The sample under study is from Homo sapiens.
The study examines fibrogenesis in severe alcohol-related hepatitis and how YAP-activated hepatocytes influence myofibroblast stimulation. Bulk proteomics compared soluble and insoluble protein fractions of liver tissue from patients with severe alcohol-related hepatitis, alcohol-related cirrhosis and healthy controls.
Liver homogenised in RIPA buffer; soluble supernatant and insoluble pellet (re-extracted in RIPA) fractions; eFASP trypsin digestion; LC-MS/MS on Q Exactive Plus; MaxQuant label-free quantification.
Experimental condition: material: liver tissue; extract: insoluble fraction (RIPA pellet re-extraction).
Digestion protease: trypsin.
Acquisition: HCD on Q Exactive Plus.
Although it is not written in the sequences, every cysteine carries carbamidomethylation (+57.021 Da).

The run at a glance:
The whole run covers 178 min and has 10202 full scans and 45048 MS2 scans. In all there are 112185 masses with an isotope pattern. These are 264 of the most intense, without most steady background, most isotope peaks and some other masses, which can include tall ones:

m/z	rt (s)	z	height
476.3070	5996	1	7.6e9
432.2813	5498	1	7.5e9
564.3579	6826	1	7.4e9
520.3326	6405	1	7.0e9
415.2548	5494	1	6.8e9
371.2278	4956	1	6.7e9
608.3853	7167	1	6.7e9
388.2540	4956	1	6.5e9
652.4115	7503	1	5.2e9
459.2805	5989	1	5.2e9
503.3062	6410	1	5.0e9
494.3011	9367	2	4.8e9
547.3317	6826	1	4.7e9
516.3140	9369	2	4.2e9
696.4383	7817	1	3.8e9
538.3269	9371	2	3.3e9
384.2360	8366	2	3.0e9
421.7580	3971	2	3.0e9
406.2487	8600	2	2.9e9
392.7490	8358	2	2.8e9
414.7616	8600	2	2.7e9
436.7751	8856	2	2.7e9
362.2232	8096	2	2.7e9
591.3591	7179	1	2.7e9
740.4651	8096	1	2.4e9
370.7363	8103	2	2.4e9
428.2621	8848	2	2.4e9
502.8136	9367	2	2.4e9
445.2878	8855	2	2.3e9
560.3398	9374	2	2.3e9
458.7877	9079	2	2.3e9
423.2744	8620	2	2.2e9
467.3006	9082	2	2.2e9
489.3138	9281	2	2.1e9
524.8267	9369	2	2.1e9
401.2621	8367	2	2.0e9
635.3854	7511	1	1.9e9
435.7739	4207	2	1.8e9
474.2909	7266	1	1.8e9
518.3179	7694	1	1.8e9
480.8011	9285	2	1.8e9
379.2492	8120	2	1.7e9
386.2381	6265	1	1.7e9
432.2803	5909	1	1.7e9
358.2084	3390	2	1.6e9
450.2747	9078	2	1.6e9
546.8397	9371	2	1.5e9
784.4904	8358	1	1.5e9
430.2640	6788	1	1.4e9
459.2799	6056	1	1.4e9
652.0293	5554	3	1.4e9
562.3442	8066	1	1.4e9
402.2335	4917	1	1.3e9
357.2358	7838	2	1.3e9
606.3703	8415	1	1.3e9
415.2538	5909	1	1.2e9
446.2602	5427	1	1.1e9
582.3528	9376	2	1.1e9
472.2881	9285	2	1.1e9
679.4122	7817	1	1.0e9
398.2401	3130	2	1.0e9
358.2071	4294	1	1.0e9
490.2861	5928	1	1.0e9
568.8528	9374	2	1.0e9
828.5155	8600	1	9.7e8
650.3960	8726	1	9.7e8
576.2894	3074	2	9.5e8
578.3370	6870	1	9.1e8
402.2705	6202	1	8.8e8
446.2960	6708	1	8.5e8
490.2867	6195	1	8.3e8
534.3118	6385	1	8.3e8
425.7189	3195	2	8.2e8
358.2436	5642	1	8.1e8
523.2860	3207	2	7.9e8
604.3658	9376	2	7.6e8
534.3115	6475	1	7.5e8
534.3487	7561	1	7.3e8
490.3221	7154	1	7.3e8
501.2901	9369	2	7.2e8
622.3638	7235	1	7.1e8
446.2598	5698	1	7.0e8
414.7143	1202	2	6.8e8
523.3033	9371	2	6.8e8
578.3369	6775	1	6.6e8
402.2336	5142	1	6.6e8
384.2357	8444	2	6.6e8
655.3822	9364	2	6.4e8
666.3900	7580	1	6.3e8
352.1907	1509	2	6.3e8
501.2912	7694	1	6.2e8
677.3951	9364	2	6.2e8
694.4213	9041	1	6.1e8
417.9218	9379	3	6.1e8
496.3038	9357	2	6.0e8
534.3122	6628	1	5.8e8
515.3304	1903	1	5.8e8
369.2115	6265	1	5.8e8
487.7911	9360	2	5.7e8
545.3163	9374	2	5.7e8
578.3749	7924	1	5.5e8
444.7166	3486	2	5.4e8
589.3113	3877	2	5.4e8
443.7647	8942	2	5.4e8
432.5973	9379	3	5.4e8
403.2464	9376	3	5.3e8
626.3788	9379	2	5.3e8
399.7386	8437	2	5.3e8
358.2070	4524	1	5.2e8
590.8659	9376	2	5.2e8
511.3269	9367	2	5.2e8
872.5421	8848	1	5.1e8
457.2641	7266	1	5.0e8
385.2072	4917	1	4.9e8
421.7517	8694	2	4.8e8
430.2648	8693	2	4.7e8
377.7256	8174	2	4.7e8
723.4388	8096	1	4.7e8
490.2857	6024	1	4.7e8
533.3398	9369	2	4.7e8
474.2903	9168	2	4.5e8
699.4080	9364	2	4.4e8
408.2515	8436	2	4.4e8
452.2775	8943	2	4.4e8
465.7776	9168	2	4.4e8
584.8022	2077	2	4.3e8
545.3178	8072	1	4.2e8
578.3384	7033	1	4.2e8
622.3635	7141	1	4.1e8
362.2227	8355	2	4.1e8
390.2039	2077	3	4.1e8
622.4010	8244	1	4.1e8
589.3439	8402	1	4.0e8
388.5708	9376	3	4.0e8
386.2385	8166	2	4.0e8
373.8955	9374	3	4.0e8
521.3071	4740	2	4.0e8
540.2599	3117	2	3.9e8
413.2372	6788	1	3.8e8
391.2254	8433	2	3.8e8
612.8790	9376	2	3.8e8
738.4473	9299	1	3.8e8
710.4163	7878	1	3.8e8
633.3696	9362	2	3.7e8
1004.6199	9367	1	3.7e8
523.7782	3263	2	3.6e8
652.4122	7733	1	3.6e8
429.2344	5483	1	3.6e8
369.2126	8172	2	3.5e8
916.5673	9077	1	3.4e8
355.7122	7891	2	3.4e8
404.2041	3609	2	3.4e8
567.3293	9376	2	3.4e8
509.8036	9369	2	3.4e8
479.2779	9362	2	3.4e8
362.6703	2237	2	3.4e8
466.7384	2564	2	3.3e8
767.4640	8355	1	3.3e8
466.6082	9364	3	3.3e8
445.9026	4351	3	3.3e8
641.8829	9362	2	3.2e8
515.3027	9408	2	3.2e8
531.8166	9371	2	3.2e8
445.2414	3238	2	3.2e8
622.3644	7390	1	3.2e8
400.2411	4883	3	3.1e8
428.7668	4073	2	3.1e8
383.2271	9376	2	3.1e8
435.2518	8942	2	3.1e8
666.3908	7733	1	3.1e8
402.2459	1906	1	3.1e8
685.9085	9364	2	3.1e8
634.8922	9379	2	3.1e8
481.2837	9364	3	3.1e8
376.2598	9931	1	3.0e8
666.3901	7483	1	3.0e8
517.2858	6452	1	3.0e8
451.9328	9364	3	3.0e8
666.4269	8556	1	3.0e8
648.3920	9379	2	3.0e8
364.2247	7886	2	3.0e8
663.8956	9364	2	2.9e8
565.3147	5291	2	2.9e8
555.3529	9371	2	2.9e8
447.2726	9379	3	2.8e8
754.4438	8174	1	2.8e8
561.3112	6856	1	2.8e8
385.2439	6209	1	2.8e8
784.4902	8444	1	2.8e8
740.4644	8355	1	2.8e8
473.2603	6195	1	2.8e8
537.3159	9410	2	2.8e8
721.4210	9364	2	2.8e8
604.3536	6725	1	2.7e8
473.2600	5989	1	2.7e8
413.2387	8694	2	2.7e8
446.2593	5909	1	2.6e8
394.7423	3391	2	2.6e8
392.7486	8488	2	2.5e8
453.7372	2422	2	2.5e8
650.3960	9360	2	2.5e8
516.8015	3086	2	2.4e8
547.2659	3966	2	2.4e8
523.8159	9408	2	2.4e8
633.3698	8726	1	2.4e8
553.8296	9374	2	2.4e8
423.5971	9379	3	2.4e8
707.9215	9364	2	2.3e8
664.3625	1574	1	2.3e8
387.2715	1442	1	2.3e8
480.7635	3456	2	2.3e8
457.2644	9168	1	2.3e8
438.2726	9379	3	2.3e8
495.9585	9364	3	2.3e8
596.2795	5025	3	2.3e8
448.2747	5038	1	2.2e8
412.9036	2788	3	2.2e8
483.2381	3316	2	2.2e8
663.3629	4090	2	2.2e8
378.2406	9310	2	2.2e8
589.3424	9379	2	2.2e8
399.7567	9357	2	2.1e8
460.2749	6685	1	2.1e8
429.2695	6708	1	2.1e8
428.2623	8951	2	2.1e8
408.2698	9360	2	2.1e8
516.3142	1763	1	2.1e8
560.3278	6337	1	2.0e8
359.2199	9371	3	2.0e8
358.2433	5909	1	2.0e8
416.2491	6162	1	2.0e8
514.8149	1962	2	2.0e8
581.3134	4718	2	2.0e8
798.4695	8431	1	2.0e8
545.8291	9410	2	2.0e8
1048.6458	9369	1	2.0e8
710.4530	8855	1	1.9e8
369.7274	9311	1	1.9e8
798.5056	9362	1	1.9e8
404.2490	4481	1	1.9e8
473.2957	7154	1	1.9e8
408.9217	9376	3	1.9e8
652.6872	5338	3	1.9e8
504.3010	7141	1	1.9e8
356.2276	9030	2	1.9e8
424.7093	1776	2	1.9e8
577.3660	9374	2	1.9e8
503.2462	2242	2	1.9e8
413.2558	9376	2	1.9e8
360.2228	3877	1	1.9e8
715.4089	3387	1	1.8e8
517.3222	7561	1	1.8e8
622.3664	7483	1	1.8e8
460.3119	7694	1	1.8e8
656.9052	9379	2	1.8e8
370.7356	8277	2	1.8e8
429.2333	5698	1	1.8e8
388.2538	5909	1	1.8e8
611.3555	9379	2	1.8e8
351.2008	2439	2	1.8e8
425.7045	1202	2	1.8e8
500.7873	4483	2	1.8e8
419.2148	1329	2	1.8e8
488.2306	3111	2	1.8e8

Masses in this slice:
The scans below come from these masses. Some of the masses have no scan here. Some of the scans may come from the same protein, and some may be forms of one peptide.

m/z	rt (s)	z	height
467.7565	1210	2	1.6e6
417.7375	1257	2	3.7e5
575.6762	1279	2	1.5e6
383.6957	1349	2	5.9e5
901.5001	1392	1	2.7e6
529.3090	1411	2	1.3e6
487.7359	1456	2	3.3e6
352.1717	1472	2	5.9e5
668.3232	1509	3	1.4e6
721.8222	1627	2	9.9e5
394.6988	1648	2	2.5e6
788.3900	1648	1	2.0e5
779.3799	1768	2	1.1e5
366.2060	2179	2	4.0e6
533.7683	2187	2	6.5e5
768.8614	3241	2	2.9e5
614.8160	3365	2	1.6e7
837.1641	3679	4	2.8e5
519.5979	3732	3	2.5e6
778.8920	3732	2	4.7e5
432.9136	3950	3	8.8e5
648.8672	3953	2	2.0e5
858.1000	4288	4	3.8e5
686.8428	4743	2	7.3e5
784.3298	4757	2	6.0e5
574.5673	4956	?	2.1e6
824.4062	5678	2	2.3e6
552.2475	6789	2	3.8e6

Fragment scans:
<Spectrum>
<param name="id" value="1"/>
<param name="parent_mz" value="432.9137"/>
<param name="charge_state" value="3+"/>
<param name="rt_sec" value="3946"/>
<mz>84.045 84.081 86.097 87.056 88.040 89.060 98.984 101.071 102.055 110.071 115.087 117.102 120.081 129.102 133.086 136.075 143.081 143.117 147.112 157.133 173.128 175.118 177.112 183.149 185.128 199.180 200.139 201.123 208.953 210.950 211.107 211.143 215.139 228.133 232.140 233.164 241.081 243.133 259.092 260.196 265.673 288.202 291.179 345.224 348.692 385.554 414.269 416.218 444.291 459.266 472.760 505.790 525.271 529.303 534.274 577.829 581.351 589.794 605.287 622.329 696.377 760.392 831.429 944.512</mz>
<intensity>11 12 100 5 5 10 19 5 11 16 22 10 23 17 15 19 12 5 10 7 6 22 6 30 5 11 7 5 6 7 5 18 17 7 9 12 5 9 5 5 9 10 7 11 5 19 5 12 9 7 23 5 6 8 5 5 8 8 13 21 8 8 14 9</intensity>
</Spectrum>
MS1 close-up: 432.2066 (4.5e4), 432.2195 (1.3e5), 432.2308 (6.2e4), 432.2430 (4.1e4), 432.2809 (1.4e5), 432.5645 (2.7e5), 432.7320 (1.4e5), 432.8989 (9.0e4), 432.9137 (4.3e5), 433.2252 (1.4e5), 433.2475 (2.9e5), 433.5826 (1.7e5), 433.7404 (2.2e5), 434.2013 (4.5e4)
Ions assigned: 84.081: imm. K-NH3, 86.097: imm. L/I, 87.056: imm. N, 88.040: imm. D, 115.087: a2+, 143.081: b2+, 175.118: y1+, 200.139: y3-NH3++, 265.673: y4++, 288.202: y2+, 385.554: y10+++, 416.218: y7++, 472.760: y8++, 529.303: y9++, 577.829: y10++, 760.392: y6+, 831.429: y7+, 944.512: y8+
Peptide call: AAPLLADDNKLR
Assignment confidence: 0.99
Source protein: Arylacetamide deacetylase (AADAC, P22760)

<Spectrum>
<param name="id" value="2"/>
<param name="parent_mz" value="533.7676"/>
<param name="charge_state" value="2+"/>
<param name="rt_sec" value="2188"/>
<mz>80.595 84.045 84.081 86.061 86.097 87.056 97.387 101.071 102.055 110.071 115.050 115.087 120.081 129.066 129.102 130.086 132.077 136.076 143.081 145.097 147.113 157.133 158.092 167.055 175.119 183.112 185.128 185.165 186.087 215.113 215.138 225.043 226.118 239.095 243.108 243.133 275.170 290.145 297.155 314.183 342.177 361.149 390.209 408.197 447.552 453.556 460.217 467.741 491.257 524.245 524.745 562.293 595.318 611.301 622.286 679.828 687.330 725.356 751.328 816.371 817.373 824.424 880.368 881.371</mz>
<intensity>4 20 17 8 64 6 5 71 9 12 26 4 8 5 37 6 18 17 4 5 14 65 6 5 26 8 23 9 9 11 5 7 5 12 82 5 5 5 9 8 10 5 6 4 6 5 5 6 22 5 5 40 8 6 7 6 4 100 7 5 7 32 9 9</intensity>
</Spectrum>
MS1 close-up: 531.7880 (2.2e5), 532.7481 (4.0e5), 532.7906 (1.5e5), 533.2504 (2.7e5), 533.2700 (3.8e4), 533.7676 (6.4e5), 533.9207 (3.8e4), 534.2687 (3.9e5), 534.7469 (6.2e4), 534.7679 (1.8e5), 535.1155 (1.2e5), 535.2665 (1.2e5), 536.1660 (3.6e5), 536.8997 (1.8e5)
Ions assigned: 84.045: imm. Q-NH3, 87.056: a2+, 101.071: imm. Q, 115.050: b2+, 136.076: imm. Y, 158.092: y1-NH3+, 175.119: y1+, 215.113: a3+, 243.108: b3+, 314.183: a4+, 342.177: b4+, 390.209: y3+, 467.741: y8-H2O++, 491.257: y4+, 562.293: y5+, 725.356: y6+, 824.424: y7+
Peptide call: GGQVYATNTR
Assignment confidence: 0.99
Source protein: Protein transport protein Sec24D (SEC24D, O94855)

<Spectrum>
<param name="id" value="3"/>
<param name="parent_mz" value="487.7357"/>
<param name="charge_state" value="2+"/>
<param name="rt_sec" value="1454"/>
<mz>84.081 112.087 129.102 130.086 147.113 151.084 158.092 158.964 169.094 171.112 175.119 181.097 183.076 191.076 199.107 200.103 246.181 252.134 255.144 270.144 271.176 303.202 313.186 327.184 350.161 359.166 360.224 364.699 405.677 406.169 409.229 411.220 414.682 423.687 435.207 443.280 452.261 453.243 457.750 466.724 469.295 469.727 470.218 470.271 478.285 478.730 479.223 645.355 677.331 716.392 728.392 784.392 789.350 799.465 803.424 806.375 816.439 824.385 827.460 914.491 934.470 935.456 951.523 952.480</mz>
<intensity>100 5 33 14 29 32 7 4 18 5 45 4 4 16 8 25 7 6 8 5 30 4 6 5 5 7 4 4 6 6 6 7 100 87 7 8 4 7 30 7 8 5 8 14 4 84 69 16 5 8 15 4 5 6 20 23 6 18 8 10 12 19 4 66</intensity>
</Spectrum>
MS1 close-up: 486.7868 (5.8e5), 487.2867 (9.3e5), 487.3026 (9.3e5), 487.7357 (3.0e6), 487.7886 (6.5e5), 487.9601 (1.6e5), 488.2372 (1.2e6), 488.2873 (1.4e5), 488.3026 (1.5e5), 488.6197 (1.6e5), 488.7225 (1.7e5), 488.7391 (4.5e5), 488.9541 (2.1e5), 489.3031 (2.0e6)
Ions assigned: 112.087: imm. R-NH3, 158.092: y1-NH3+, 175.119: y1+, 478.730: precursor-H2O++, 479.223: precursor-NH3++
Peptide call: RQQEEER
Assignment confidence: 0.60
Source protein: Complexin-2 (CPLX2, Q6PUV4) (or a close relative), if the peptide is right

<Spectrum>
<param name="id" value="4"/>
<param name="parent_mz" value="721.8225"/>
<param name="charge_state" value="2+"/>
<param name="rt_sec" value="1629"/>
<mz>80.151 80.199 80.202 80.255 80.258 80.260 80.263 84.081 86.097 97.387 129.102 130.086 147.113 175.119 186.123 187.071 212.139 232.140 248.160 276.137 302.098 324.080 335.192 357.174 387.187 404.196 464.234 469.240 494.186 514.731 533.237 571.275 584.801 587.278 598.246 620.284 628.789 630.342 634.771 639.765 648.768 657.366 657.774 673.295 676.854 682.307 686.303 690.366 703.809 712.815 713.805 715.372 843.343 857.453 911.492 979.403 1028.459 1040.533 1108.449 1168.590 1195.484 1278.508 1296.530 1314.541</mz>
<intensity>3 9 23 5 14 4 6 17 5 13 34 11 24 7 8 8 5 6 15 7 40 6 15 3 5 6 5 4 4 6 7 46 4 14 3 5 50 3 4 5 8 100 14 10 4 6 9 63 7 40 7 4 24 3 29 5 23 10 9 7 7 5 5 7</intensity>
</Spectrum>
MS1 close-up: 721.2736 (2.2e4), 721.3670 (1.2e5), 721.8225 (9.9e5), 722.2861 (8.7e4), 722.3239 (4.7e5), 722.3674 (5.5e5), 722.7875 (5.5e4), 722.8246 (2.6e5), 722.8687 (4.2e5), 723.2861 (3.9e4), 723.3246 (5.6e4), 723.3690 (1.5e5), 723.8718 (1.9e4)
Ions assigned: 84.081: imm. K-NH3, 86.097: imm. L/I, 129.102: y1-H2O+, 130.086: y1-NH3+, 147.113: y1+, 186.123: int(GK), 187.071: b2+, 248.160: y2+, 302.098: b3+, 335.192: y3+, 464.234: y4+, 514.731: y10++, 571.275: y11++, 598.246: b12++, 628.789: y12++, 639.765: b13-H2O++, 648.768: b13++, 686.303: y13++, 712.815: precursor-H2O++, 843.343: y8+, 979.403: b10+, 1028.459: y10+, 1108.449: b11+, 1195.484: b12+, 1278.508: b13-H2O+, 1296.530: b13+
Peptide call: ADDLGKGGNEESTK with a sodium ion in place of a proton (+21.982 Da) (unlocalised)
Assignment confidence: 0.90
Source protein: Superoxide dismutase [Cu-Zn] (SOD1, P00441)

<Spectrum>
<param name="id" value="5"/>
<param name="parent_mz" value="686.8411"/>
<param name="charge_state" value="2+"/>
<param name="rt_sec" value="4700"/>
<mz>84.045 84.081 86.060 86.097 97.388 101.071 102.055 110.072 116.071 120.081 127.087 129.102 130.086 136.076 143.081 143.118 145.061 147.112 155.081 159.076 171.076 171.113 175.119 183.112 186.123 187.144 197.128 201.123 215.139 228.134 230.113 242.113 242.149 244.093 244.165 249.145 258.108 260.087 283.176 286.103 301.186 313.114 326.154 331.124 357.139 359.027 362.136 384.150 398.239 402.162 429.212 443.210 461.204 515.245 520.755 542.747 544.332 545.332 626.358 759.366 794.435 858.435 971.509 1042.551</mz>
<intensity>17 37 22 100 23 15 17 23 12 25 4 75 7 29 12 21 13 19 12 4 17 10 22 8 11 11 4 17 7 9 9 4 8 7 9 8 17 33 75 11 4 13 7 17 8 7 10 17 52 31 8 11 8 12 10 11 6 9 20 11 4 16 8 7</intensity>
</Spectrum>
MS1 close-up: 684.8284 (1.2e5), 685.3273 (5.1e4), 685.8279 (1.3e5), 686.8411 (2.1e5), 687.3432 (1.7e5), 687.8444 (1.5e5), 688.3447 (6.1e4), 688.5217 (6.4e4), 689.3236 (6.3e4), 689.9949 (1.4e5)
Ions assigned: 84.081: imm. K-NH3, 86.097: imm. L/I, 116.071: y1+, 145.061: b2+, 244.093: int(GDA), 244.165: y2+, 258.108: int(DAA), 260.087: b3+, 283.176: y3-H2O+, 301.186: y3+, 313.114: b4-H2O+, 331.124: b4+, 362.136: int(VDM[Oxidation]), 384.150: b5-H2O+, 398.239: y4+, 402.162: b5+, 461.204: int(VDM[Oxidation]V), 515.245: b6+, 759.366: y7+, 794.435: y8-CH4SO+, 858.435: y8+, 1042.551: y10+
Peptide call: SGDAAIVDM[Oxidation]VPGKP
Assignment confidence: 0.98
Source protein: Elongation factor 1-alpha 1 (EEF1A1, P68104) (or a close relative)

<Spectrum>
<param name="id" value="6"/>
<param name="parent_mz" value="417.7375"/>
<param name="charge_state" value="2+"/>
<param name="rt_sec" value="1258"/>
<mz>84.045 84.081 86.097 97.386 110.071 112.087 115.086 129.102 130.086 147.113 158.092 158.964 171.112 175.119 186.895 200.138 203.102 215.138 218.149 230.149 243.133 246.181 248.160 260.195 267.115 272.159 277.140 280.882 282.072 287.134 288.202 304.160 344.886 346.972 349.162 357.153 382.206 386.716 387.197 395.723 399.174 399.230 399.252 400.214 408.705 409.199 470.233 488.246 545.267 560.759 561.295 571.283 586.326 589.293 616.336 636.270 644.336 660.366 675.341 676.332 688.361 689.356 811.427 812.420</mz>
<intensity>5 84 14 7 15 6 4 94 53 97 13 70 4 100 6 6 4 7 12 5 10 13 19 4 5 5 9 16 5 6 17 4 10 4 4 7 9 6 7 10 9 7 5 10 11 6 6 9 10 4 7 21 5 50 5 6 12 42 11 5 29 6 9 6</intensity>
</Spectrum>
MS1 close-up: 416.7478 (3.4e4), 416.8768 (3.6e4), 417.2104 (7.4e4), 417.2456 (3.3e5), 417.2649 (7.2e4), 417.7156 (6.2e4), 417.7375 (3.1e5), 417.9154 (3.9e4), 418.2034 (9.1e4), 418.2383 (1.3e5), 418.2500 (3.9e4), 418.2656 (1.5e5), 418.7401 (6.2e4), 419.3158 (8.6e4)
Ions assigned: 84.045: imm. E-H2O, 84.081: imm. K-NH3, 112.087: imm. R-NH3, 129.102: y1-H2O+, 130.086: y1-NH3+, 147.113: y1+, 246.181: y2+, 387.197: b3+, 470.233: b4-H2O+, 488.246: b4+, 561.295: a5+, 571.283: b5-H2O+, 589.293: b5+, 660.366: a6+, 688.361: b6+
Peptide call: RTETTVK
Assignment confidence: 0.95
Source protein: Catenin delta-1 (CTNND1, O60716)

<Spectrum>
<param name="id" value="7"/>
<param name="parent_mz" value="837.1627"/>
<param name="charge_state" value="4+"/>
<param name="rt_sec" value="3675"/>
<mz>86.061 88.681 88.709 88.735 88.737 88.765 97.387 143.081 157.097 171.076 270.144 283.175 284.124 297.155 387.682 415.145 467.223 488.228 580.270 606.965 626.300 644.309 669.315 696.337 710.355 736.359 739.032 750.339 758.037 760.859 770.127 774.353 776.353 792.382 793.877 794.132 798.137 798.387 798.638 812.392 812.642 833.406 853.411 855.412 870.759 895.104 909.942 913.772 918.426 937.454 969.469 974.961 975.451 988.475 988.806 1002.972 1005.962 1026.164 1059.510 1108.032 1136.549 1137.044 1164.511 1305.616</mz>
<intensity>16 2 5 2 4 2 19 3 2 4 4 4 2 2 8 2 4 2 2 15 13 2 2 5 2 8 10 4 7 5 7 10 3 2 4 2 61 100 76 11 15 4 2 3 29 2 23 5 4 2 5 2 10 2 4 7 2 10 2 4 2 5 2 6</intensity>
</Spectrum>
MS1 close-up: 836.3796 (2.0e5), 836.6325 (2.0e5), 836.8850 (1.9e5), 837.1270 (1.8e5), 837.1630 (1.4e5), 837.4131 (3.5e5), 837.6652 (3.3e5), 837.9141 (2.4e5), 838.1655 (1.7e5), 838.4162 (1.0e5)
Ions assigned: 157.097: b2+, 270.144: b3+, 284.124: int(GP[Oxidation]P[Oxidation]), 297.155: int(PAGA), 467.223: int(P[Oxidation]GPAGA), 606.965: y18+++, 626.300: y6+, 696.337: y14++, 736.359: b9+, 739.032: y22+++, 758.037: y23+++, 760.859: y15++, 798.137: y34++++, 798.387: y34++++ iso1, 798.638: y34++++ iso2, 812.392: y35++++, 812.642: y35++++ iso1, 833.406: b10+, 853.411: y17++, 870.759: y27+++, 909.942: y18++, 969.469: y31+++, 988.475: y32+++, 988.806: y32+++ iso1, 1002.972: y20++, 1026.164: y33+++, 1059.510: y21++, 1108.032: y22++, 1136.549: y23++, 1305.616: y27++
Peptide call: VGP[Oxidation]P[Oxidation]GPAGAPGP[Oxidation]AGPLGEP[Oxidation]GKEGPP[Oxidation]GLRGDP[Oxidation]GSHGR
Assignment confidence: 0.25
Could also be: VGP[Oxidation]P[Oxidation]GPAGAP[Oxidation]GPAGPLGEP[Oxidation]GKEGP[Oxidation]PGLRGDP[Oxidation]GSHGR 0.15
Source protein: Collagen alpha-2(V) chain (COL5A2, P05997), if the peptide is right

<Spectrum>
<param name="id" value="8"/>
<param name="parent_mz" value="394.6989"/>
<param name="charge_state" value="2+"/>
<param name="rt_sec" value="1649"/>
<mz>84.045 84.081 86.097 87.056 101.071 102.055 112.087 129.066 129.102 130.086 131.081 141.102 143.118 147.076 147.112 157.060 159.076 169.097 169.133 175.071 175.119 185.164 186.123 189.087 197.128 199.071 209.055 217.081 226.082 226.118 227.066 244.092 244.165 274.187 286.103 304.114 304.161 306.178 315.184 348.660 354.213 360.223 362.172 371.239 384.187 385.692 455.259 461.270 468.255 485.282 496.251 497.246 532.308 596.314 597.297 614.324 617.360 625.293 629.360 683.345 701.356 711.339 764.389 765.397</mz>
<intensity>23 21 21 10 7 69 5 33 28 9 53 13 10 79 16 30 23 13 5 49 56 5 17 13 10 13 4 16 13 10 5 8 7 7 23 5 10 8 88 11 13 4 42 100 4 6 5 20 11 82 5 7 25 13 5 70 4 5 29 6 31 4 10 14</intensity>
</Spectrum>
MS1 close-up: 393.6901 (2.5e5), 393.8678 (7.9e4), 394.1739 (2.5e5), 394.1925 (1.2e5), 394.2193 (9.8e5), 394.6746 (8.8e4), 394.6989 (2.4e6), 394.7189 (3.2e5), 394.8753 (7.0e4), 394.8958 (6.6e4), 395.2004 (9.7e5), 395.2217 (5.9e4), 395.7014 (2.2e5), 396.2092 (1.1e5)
Ions assigned: 84.045: imm. E-H2O, 87.056: imm. N, 102.055: imm. E, 112.087: imm. R-NH3, 147.076: a2+, 157.060: b2-H2O+, 169.133: int(PV-CO), 175.071: b2+, 175.119: y1+, 189.087: int(SE-CO), 197.128: int(PV), 199.071: int(SE-H2O), 217.081: int(SE), 226.082: int(EN-H2O), 244.092: int(EN), 274.187: y2+, 286.103: b3-H2O+, 304.114: b3+, 354.213: y3-NH3+, 371.239: y3+, 385.692: precursor-H2O++, 468.255: y4-NH3+, 485.282: y4+, 596.314: y5-H2O+, 597.297: y5-NH3+, 614.324: y5+, 683.345: y6-H2O+, 701.356: y6+
Peptide call: SSENPVR
Assignment confidence: 0.99
Source protein: Coagulation factor XIII A chain (F13A1, P00488)
Further peaks fit a co-eluting peptide: SAPATGGVK (2+), giving 147.112: y1+, 159.076: b2+, 360.223: y4+, 461.270: y5+, 532.308: y6+, 629.360: y7+

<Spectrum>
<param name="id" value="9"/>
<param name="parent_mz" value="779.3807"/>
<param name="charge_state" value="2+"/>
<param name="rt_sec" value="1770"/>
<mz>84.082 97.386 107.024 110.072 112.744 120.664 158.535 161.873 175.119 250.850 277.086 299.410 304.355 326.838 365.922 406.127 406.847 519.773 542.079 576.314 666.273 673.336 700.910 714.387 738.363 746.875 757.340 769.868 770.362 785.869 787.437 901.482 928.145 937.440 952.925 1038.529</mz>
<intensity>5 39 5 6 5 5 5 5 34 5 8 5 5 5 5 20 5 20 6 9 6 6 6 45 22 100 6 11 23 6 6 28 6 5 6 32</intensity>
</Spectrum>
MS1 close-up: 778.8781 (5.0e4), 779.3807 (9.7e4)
Ions assigned: none
Peptide call: unassigned

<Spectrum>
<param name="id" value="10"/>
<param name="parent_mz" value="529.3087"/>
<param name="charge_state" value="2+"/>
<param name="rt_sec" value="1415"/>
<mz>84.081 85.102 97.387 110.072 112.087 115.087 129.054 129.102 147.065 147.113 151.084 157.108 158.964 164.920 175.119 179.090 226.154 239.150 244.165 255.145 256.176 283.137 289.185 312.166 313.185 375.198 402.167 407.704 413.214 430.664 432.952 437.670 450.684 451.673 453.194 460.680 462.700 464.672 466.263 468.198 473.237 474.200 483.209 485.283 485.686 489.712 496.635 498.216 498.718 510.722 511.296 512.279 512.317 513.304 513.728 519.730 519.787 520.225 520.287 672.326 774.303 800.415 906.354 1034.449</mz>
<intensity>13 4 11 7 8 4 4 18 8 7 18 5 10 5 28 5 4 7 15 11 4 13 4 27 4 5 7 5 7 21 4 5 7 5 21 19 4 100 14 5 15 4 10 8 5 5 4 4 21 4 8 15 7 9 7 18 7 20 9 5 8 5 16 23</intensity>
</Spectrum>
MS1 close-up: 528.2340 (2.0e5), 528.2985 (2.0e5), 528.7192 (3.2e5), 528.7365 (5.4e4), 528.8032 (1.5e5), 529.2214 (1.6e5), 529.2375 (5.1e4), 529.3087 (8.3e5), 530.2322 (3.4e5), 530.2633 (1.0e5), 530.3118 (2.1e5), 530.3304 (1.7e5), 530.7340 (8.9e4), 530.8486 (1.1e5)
Ions assigned: 84.081: imm. K-NH3, 112.087: imm. R-NH3, 157.108: y1-H2O+, 175.119: y1+, 226.154: b2+, 313.185: b3+, 512.317: b5+
Peptide call: KPSAKAKGDR
Assignment confidence: 0.30
Could also be: KERAAAAAAAK 0.15
Source protein: Trinucleotide repeat-containing gene 18 protein (TNRC18, O15417), if the peptide is right

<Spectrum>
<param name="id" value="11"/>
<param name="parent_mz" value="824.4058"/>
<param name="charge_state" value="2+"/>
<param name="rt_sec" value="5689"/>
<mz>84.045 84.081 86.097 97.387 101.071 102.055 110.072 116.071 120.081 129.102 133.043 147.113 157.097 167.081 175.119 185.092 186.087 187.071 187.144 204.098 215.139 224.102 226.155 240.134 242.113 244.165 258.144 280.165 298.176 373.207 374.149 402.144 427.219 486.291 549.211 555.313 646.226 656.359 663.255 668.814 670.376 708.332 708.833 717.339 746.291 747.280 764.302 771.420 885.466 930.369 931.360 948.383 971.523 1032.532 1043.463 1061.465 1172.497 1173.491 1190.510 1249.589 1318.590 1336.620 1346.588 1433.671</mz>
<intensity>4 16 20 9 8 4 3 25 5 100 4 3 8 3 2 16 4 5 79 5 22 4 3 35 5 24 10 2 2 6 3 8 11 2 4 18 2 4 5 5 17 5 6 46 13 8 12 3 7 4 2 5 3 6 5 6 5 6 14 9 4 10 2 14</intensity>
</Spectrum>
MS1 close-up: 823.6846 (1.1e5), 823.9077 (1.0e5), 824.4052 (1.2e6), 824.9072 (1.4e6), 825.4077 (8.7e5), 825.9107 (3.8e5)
Ions assigned: 84.045: imm. E-H2O, 84.081: imm. K-NH3, 86.097: imm. L/I, 102.055: imm. E, 116.071: y1+, 120.081: imm. F, 133.043: imm. C(cam), 157.097: int(PS-CO), 167.081: int(PS-H2O), 185.092: int(PS), 187.144: a2+, 215.139: b2+, 224.102: int(PSG-H2O), 226.155: y2-H2O+, 240.134: int(EK-H2O), 242.113: int(PSG), 244.165: y2+, 258.144: int(EK), 280.165: int(LPS-H2O), 298.176: int(LPS), 373.207: y3+, 402.144: int(PSGC), 427.219: int(PSIE), 486.291: y4+, 549.211: int(PSGCF), 555.313: y5-H2O+, 663.255: int(PSGCFN), 668.814: y12++, 670.376: y6+, 708.332: y13-H2O++, 708.833: y13-NH3++, 717.339: y13++, 771.420: y7+, 885.466: y8+, 1032.532: y9+, 1249.589: y11+, 1336.620: y12+, 1433.671: y13+
Peptide call: TLPSGCFNTPSIEKP
Assignment confidence: 0.99
Source protein: Laminin subunit gamma-1 (LAMC1, P11047)

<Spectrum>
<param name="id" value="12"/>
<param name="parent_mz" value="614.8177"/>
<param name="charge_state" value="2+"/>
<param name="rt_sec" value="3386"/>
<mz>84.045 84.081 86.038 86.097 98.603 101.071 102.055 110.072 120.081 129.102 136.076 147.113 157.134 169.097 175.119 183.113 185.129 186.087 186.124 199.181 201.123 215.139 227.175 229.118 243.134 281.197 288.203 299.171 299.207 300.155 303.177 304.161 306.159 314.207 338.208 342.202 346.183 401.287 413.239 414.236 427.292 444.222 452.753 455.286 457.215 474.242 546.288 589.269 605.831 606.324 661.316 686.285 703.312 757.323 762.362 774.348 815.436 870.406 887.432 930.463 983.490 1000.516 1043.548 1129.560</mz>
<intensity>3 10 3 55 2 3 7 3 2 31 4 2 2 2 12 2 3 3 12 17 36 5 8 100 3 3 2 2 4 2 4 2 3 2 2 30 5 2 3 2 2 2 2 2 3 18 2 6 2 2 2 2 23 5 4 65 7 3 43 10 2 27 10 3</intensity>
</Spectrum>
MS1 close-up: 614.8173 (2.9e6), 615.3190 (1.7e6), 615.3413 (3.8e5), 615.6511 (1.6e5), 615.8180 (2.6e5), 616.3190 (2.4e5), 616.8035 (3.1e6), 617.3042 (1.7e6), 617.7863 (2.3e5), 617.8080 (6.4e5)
Ions assigned: 84.045: imm. E-H2O, 86.097: imm. L/I, 101.071: imm. Q, 102.055: imm. E, 157.134: int(IA-CO), 175.119: y1+, 185.129: int(IA), 186.087: int(AN), 199.181: int(II-CO), 201.123: a2+, 215.139: int(EI-CO), 227.175: int(II), 229.118: b2+, 243.134: int(EI), 299.171: int(IAN), 314.207: a3+, 342.202: b3+, 346.183: y3+, 427.292: a4+, 444.222: y8++, 455.286: b4+, 457.215: y4-NH3+, 474.242: y4+, 589.269: y5+, 686.285: y6-NH3+, 703.312: y6+, 757.323: y7-NH3+, 774.348: y7+, 870.406: y8-NH3+, 887.432: y8+, 983.490: y9-NH3+, 1000.516: y9+, 1129.560: y10+
Peptide call: VEIIANDQGNR
Assignment confidence: 0.95
Could also be: VEILANDQGNR 0.05
Source protein: Endoplasmic reticulum chaperone BiP (HSPA5, P11021) (or a close relative)

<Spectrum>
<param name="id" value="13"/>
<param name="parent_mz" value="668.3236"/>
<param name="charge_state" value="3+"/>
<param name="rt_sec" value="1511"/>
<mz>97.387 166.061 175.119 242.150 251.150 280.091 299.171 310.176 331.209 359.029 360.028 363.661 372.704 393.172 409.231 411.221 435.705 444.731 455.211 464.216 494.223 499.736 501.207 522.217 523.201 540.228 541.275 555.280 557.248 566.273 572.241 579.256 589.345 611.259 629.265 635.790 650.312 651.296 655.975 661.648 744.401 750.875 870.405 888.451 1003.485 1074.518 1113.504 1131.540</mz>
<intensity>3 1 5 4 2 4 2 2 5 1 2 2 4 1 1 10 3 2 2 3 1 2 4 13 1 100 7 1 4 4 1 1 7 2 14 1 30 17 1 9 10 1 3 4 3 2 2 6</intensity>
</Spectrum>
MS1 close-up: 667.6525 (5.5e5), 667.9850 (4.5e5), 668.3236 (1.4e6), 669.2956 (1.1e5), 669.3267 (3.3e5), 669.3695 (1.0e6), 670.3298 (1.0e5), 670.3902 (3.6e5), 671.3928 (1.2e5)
Ions assigned: 175.119: y1+, 888.451: b11+, 1003.485: b12+, 1074.518: b13+, 1131.540: b14+
Peptide call: PGTPGPVGAPGDAGQRGDPGSR
Assignment confidence: 0.40
Source protein: Collagen alpha-2(V) chain (COL5A2, P05997), if the peptide is right

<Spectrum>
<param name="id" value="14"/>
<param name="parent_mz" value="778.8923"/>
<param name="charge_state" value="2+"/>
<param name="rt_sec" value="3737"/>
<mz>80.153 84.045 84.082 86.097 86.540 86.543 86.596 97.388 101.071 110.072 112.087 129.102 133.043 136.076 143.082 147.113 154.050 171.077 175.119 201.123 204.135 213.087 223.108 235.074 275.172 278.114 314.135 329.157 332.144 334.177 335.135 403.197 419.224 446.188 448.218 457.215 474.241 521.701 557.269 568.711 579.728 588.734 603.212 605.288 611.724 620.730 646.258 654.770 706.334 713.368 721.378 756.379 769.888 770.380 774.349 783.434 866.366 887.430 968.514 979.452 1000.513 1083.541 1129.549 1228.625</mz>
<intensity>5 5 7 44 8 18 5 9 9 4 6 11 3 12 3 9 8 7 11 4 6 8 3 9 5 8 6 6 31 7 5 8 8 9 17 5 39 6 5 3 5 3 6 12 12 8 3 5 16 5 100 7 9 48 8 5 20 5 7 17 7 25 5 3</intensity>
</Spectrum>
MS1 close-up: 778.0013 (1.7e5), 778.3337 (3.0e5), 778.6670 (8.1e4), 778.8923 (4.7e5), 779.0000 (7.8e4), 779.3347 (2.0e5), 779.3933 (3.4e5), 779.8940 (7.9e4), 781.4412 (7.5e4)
Against scan 12, the neutral mass is about 328.15 Da heavier. Recurring here: that scan's y1+, y4+, y7+, y8+, y9+ and y10+. Shifted by that mass: that scan's b2+ to 557.269 (b5+ here), b4+ to 783.434 (b7+ here).
Ions assigned: 84.045: imm. E-H2O, 86.097: imm. L/I, 101.071: imm. Q, 112.087: imm. R-NH3, 175.119: y1+, 329.157: b3+, 419.224: b8-NH3++, 457.215: y4-NH3+, 474.241: y4+, 557.269: b5+, 721.378: y13++, 769.888: precursor-H2O++, 770.380: precursor-NH3++, 774.349: y7+, 783.434: b7+, 887.430: y8+, 968.514: b9+, 1000.513: y9+, 1083.541: b10+, 1129.549: y10+, 1228.625: y11+
Peptide call: N[Deamidated]GRVEIIANDQGNR
Assignment confidence: 0.99
Source protein: Endoplasmic reticulum chaperone BiP (HSPA5, P11021)

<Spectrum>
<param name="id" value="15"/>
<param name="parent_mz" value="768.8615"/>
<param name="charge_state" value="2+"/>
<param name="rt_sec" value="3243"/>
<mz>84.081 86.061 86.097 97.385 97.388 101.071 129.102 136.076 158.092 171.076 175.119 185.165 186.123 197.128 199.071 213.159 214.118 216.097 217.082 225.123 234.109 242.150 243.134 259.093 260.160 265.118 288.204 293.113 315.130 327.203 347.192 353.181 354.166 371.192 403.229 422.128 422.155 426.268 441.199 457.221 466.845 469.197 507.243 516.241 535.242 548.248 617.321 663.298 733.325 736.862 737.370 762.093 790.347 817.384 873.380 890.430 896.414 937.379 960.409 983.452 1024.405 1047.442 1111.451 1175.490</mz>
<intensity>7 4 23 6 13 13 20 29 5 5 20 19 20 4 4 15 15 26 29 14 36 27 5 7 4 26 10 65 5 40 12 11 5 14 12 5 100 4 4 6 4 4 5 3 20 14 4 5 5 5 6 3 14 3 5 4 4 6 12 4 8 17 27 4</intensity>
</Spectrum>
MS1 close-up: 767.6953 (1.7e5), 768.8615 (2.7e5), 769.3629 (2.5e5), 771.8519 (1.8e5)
Ions assigned: 86.097: imm. L/I, 158.092: y1-NH3+, 175.119: y1+, 185.165: a2+, 213.159: b2+, 327.203: b3+, 426.268: b4+, 469.197: y9++, 548.248: y4+, 733.325: y7+, 736.862: precursor-CH4SO++, 737.370: precursor-CH4SO++ iso1, 790.347: y8+, 873.380: y9-CH4SO+, 937.379: y9+, 1024.405: y10+, 1047.442: y11-CH4SO+, 1111.451: y11+
Peptide call: LVNVSSM[Oxidation]GGGAPM[Oxidation]ER
Assignment confidence: 0.99
Source protein: 17-beta-hydroxysteroid dehydrogenase type 2 (HSD17B2, P37059)

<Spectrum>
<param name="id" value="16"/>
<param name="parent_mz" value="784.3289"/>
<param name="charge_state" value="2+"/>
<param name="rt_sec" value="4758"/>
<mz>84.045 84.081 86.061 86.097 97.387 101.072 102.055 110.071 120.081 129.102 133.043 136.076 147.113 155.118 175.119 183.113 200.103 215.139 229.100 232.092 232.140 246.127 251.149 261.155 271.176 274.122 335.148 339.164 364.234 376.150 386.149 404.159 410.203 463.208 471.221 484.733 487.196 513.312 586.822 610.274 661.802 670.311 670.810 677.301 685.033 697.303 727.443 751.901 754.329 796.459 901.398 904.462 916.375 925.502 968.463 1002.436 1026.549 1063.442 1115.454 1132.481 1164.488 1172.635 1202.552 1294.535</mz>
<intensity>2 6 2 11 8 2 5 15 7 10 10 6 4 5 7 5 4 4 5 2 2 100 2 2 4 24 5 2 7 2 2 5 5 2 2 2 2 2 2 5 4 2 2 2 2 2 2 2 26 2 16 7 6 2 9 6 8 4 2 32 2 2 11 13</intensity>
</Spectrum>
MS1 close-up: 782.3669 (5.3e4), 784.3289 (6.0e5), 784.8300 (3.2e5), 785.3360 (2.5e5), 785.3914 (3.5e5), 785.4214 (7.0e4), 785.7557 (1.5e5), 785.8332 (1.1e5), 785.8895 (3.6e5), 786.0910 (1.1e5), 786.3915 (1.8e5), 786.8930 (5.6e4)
Ions assigned: none
Peptide call: none found

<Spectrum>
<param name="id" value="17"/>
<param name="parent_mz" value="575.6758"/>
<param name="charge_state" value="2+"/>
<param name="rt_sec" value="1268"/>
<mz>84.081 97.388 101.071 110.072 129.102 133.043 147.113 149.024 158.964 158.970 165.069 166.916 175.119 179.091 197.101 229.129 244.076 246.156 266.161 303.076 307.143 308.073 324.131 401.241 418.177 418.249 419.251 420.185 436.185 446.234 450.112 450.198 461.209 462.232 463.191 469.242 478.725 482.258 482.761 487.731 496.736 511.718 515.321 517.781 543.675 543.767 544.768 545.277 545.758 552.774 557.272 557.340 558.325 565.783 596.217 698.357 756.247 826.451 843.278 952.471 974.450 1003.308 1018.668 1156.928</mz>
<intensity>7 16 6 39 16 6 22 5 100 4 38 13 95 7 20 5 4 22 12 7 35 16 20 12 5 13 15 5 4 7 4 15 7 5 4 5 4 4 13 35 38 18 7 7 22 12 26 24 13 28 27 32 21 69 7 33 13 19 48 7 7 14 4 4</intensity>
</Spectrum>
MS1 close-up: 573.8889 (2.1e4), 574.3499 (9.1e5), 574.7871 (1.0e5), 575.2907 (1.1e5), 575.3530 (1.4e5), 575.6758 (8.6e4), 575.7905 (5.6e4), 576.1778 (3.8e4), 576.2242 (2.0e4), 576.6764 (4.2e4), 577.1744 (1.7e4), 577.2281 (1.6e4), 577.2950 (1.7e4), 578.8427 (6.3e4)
Ions assigned: 84.081: imm. K-NH3, 129.102: y1-H2O+, 133.043: imm. C(cam), 147.113: y1+, 244.076: b2-CH4SO+, 307.143: y2+, 308.073: b2+, 418.177: y3-H2O+, 436.185: y3+, 543.675: precursor-CH4SO++, 596.217: y4+, 756.247: y5+, 843.278: y6+, 1003.308: y7+
Peptide call: M[Oxidation]CSCCECK
Assignment confidence: 0.90
Source protein: Collagen alpha-1(VI) chain (COL6A1, P12109)

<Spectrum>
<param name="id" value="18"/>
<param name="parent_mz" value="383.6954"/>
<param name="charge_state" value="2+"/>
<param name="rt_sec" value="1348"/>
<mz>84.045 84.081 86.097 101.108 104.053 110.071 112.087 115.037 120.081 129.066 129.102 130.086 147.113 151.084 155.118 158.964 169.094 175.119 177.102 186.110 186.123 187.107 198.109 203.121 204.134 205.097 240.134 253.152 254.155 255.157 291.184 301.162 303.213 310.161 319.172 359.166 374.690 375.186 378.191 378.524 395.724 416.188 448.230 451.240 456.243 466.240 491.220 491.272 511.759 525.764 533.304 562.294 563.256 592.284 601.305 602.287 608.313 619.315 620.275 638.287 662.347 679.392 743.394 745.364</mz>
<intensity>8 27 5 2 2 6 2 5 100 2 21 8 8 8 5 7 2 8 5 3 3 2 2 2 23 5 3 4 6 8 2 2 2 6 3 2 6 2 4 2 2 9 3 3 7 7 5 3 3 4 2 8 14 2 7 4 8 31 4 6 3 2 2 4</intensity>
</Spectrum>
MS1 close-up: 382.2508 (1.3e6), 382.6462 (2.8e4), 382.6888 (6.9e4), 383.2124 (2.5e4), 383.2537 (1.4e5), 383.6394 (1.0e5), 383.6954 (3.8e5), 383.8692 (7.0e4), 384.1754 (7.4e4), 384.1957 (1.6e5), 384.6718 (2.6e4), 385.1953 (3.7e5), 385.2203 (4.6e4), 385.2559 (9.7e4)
Ions assigned: 84.081: imm. K-NH3, 101.108: imm. K, 112.087: imm. R-NH3, 120.081: imm. F, 129.102: y1-H2O+, 130.086: y1-NH3+, 147.113: y1+, 177.102: a2+, 186.123: y2-H2O+, 187.107: y2-NH3+, 204.134: y2+, 205.097: b2+, 301.162: int(GSR), 310.161: y6++, 359.166: int(SRN[Deamidated]), 374.690: precursor-H2O++, 375.186: precursor-NH3++, 416.188: int(GSRN[Deamidated]), 448.230: b4+, 562.294: y5+, 563.256: b5+, 592.284: a6+, 601.305: y6-H2O+, 602.287: y6-NH3+, 619.315: y6+, 620.275: b6+
Peptide call: FGSRN[Deamidated]GK
Assignment confidence: 0.98
Source protein: Peptidyl-prolyl cis-trans isomerase A (PPIA, P62937)

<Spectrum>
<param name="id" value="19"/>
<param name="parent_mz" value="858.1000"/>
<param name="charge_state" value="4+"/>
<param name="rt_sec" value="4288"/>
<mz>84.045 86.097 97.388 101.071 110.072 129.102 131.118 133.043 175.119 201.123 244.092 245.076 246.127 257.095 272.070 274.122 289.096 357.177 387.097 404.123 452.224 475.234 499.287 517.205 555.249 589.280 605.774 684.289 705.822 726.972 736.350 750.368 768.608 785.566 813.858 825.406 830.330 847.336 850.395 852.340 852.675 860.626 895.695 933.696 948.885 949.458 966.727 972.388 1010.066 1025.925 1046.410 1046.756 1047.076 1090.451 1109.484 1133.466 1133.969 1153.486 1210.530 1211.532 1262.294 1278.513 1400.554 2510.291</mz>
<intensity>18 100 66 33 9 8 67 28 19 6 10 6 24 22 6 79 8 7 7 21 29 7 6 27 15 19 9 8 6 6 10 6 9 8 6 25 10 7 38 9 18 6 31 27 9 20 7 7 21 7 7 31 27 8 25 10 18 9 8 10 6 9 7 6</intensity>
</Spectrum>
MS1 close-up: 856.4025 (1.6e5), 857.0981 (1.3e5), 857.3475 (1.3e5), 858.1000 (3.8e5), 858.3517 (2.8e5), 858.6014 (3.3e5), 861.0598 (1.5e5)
Ions assigned: 84.045: imm. E-H2O, 86.097: imm. L/I, 101.071: imm. Q, 110.072: imm. H, 133.043: imm. C(cam), 175.119: y1+, 244.092: int(QD), 245.076: int(DE), 246.127: y6+++, 274.122: b2+, 289.096: int(CQ), 357.177: int(QDI), 404.123: int(CQD), 452.224: y4+, 475.234: y8++, 517.205: b4+, 555.249: y9++, 589.280: y5+, 605.774: y10++, 705.822: y12++, 736.350: y6+, 813.858: y14++, 850.395: y7+, 852.675: y22+++, 895.695: y23+++, 948.885: y16-H2O++, 949.458: y8+, 1010.066: y26+++, 1090.451: y19++, 1109.484: y9+, 1133.969: y20++, 1210.530: y10+, 1211.532: y10+ iso1, 1278.513: y22++, 1400.554: y24++
Peptide call: LCQDIDECESGAHQCSEAQ[Deamidated]TCVNFHGGYR
Assignment confidence: 0.90
Source protein: EGF-containing fibulin-like extracellular matrix protein 2 (EFEMP2, O95967)

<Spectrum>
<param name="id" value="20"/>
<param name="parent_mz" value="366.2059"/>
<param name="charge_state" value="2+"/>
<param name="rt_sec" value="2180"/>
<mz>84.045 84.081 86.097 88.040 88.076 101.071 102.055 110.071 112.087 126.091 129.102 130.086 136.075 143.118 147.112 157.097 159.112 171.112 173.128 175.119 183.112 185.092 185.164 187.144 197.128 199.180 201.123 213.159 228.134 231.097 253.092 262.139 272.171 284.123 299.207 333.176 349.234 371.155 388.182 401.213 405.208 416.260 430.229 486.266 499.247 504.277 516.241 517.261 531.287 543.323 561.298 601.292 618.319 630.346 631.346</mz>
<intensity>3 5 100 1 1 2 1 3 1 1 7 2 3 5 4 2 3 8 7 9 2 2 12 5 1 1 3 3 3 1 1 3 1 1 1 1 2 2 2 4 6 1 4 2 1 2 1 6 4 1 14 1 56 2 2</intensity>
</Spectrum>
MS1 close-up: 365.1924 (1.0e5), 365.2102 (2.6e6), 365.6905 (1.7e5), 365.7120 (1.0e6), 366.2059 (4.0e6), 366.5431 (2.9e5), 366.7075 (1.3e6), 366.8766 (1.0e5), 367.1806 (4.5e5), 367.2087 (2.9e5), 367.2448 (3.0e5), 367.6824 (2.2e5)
Ions assigned: 84.045: imm. E-H2O, 86.097: imm. L/I, 102.055: imm. E, 112.087: imm. R-NH3, 129.102: int(GV-CO), 143.118: a2+, 157.097: int(GV), 171.112: b2+, 173.128: int(VT-CO), 175.119: y1+, 183.112: int(VT-H2O), 201.123: int(VT), 228.134: b3+, 231.097: int(TE), 388.182: y3-NH3+, 405.208: y3+, 486.266: y4-H2O+, 504.277: y4+, 561.298: y5+, 601.292: y6-NH3+, 618.319: y6+
Peptide call: IGGVTER
Assignment confidence: 0.98
Source protein: Fumarate hydratase, mitochondrial (FH, P07954)
Further peaks fit a co-eluting peptide: VLSPADK (2+), giving 147.112: y1+, 213.159: b2+, 262.139: y2+, 333.176: y3+, 430.229: y4+, 517.261: y5+, 630.346: y6+

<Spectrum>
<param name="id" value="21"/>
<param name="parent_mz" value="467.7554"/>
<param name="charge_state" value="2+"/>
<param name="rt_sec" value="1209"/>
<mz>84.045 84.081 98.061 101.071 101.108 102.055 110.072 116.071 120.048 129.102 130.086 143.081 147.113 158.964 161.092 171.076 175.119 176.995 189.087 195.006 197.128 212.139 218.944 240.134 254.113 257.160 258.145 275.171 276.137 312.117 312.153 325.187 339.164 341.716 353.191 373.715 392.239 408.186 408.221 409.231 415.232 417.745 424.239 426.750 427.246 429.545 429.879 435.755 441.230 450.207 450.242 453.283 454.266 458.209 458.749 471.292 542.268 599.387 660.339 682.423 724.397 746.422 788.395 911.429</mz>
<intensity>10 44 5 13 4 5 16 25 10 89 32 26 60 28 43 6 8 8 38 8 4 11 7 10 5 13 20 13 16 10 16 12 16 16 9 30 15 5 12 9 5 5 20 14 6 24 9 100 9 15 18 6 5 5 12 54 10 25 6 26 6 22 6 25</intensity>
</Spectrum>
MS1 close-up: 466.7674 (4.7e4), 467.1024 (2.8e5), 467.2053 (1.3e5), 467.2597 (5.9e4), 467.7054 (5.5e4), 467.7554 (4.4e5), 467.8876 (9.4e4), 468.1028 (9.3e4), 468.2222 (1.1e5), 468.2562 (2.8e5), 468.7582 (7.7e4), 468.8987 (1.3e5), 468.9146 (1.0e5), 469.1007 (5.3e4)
Ions assigned: 84.045: imm. Q-NH3, 84.081: imm. K-NH3, 101.071: imm. Q, 101.108: imm. K, 129.102: y1-H2O+, 130.086: y1-NH3+, 147.113: y1+, 161.092: a2+, 171.076: b2-H2O+, 189.087: b2+, 257.160: y2-H2O+, 258.145: y2-NH3+, 275.171: y2+, 325.187: int(PVQ), 341.716: y6-CH4SO++, 373.715: y6++, 392.239: y7-CH4SO++, 415.232: y7-H2O++, 424.239: y7++, 435.755: precursor-CH4SO++, 453.283: y4-H2O+, 454.266: y4-NH3+, 458.749: precursor-H2O++, 471.292: y4+, 599.387: y5+, 660.339: b6+, 682.423: y6-CH4SO+, 724.397: b7-CH4SO+, 746.422: y6+, 788.395: b7+
Peptide call: STM[Oxidation]KPVQK
Assignment confidence: 0.99
Source protein: Endoplasmic reticulum chaperone BiP (HSPA5, P11021)

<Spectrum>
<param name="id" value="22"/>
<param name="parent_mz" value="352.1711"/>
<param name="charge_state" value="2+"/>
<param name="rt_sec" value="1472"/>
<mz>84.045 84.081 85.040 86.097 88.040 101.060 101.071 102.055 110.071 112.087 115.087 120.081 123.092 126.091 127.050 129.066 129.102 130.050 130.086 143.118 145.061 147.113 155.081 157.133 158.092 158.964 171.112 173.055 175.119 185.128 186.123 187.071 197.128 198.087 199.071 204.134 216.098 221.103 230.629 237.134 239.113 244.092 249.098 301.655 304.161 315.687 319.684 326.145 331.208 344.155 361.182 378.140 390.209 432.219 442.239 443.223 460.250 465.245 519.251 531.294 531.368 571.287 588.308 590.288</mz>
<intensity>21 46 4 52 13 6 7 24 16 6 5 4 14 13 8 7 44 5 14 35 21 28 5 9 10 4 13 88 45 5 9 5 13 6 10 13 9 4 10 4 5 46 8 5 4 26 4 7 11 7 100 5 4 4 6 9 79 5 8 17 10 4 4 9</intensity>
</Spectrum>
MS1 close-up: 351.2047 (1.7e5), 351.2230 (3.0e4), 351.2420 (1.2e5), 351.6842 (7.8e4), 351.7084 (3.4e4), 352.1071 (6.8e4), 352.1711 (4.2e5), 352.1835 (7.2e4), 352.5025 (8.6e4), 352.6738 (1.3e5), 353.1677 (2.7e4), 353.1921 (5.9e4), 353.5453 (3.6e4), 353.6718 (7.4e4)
Ions assigned: 84.045: imm. E-H2O, 88.040: a1+, 101.071: int(GA-CO), 102.055: imm. E, 112.087: imm. R-NH3, 129.066: int(GA), 143.118: int(AV-CO), 145.061: a2+, 158.092: y1-NH3+, 171.112: int(AV), 173.055: b2+, 175.119: y1+, 187.071: int(GE), 216.098: a3+, 230.629: y4++, 244.092: b3+, 304.161: y2+, 344.155: y3-NH3+, 361.182: y3+, 442.239: y4-H2O+, 443.223: y4-NH3+, 460.250: y4+, 571.287: y6-NH3+, 588.308: y6+
Peptide call: DGAVGER
Assignment confidence: 0.99
Source protein: Collagen alpha-2(V) chain (COL5A2, P05997)

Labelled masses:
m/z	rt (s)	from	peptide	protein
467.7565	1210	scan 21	STM[Oxidation]KPVQK	HSPA5
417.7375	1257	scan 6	RTETTVK	CTNND1
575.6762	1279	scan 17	M[Oxidation]CSCCECK	COL6A1
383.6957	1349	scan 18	FGSRN[Deamidated]GK	PPIA
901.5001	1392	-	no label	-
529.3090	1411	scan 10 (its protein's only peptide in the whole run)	KPSAKAKGDR (only a guess)	TNRC18, if the peptide is right (rests on one peptide)
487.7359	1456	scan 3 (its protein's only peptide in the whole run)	RQQEEER (uncertain)	CPLX2 (or a close relative), if the peptide is right (rests on one peptide)
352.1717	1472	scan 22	DGAVGER	COL5A2
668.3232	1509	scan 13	PGTPGPVGAPGDAGQRGDPGSR (only a guess)	COL5A2, if the peptide is right
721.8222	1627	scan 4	ADDLGKGGNEESTK plus a sodium ion in place of a proton (+21.982 Da), site not determined	SOD1
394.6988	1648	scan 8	SSENPVR	F13A1
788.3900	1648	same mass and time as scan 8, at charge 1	SSENPVR	F13A1
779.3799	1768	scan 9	no label	-
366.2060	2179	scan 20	IGGVTER	FH
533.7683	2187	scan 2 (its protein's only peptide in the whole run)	GGQVYATNTR	SEC24D (rests on one peptide)
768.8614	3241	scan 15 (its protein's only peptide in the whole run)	LVNVSSM[Oxidation]GGGAPM[Oxidation]ER	HSD17B2 (rests on one peptide)
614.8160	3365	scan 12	VEIIANDQGNR	HSPA5 (or a close relative)
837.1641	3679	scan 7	VGP[Oxidation]P[Oxidation]GPAGAPGP[Oxidation]AGPLGEP[Oxidation]GKEGPP[Oxidation]GLRGDP[Oxidation]GSHGR (only a guess)	COL5A2, if the peptide is right
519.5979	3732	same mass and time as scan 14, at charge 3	N[Deamidated]GRVEIIANDQGNR	HSPA5
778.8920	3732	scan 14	N[Deamidated]GRVEIIANDQGNR	HSPA5
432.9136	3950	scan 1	AAPLLADDNKLR	AADAC
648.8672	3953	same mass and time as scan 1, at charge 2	AAPLLADDNKLR	AADAC
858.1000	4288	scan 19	LCQDIDECESGAHQCSEAQ[Deamidated]TCVNFHGGYR	EFEMP2
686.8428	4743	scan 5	SGDAAIVDM[Oxidation]VPGKP	EEF1A1 (or a close relative)
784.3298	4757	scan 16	no label	-
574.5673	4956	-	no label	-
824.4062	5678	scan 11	TLPSGCFNTPSIEKP	LAMC1
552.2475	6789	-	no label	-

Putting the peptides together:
- Scans 12, 14 and 21: 3 peptides of Endoplasmic reticulum chaperone BiP (HSPA5, P11021). These scans cover residues 47-60 and 337-344 of its 654 residues. 1 of the peptides could also come from a close relative.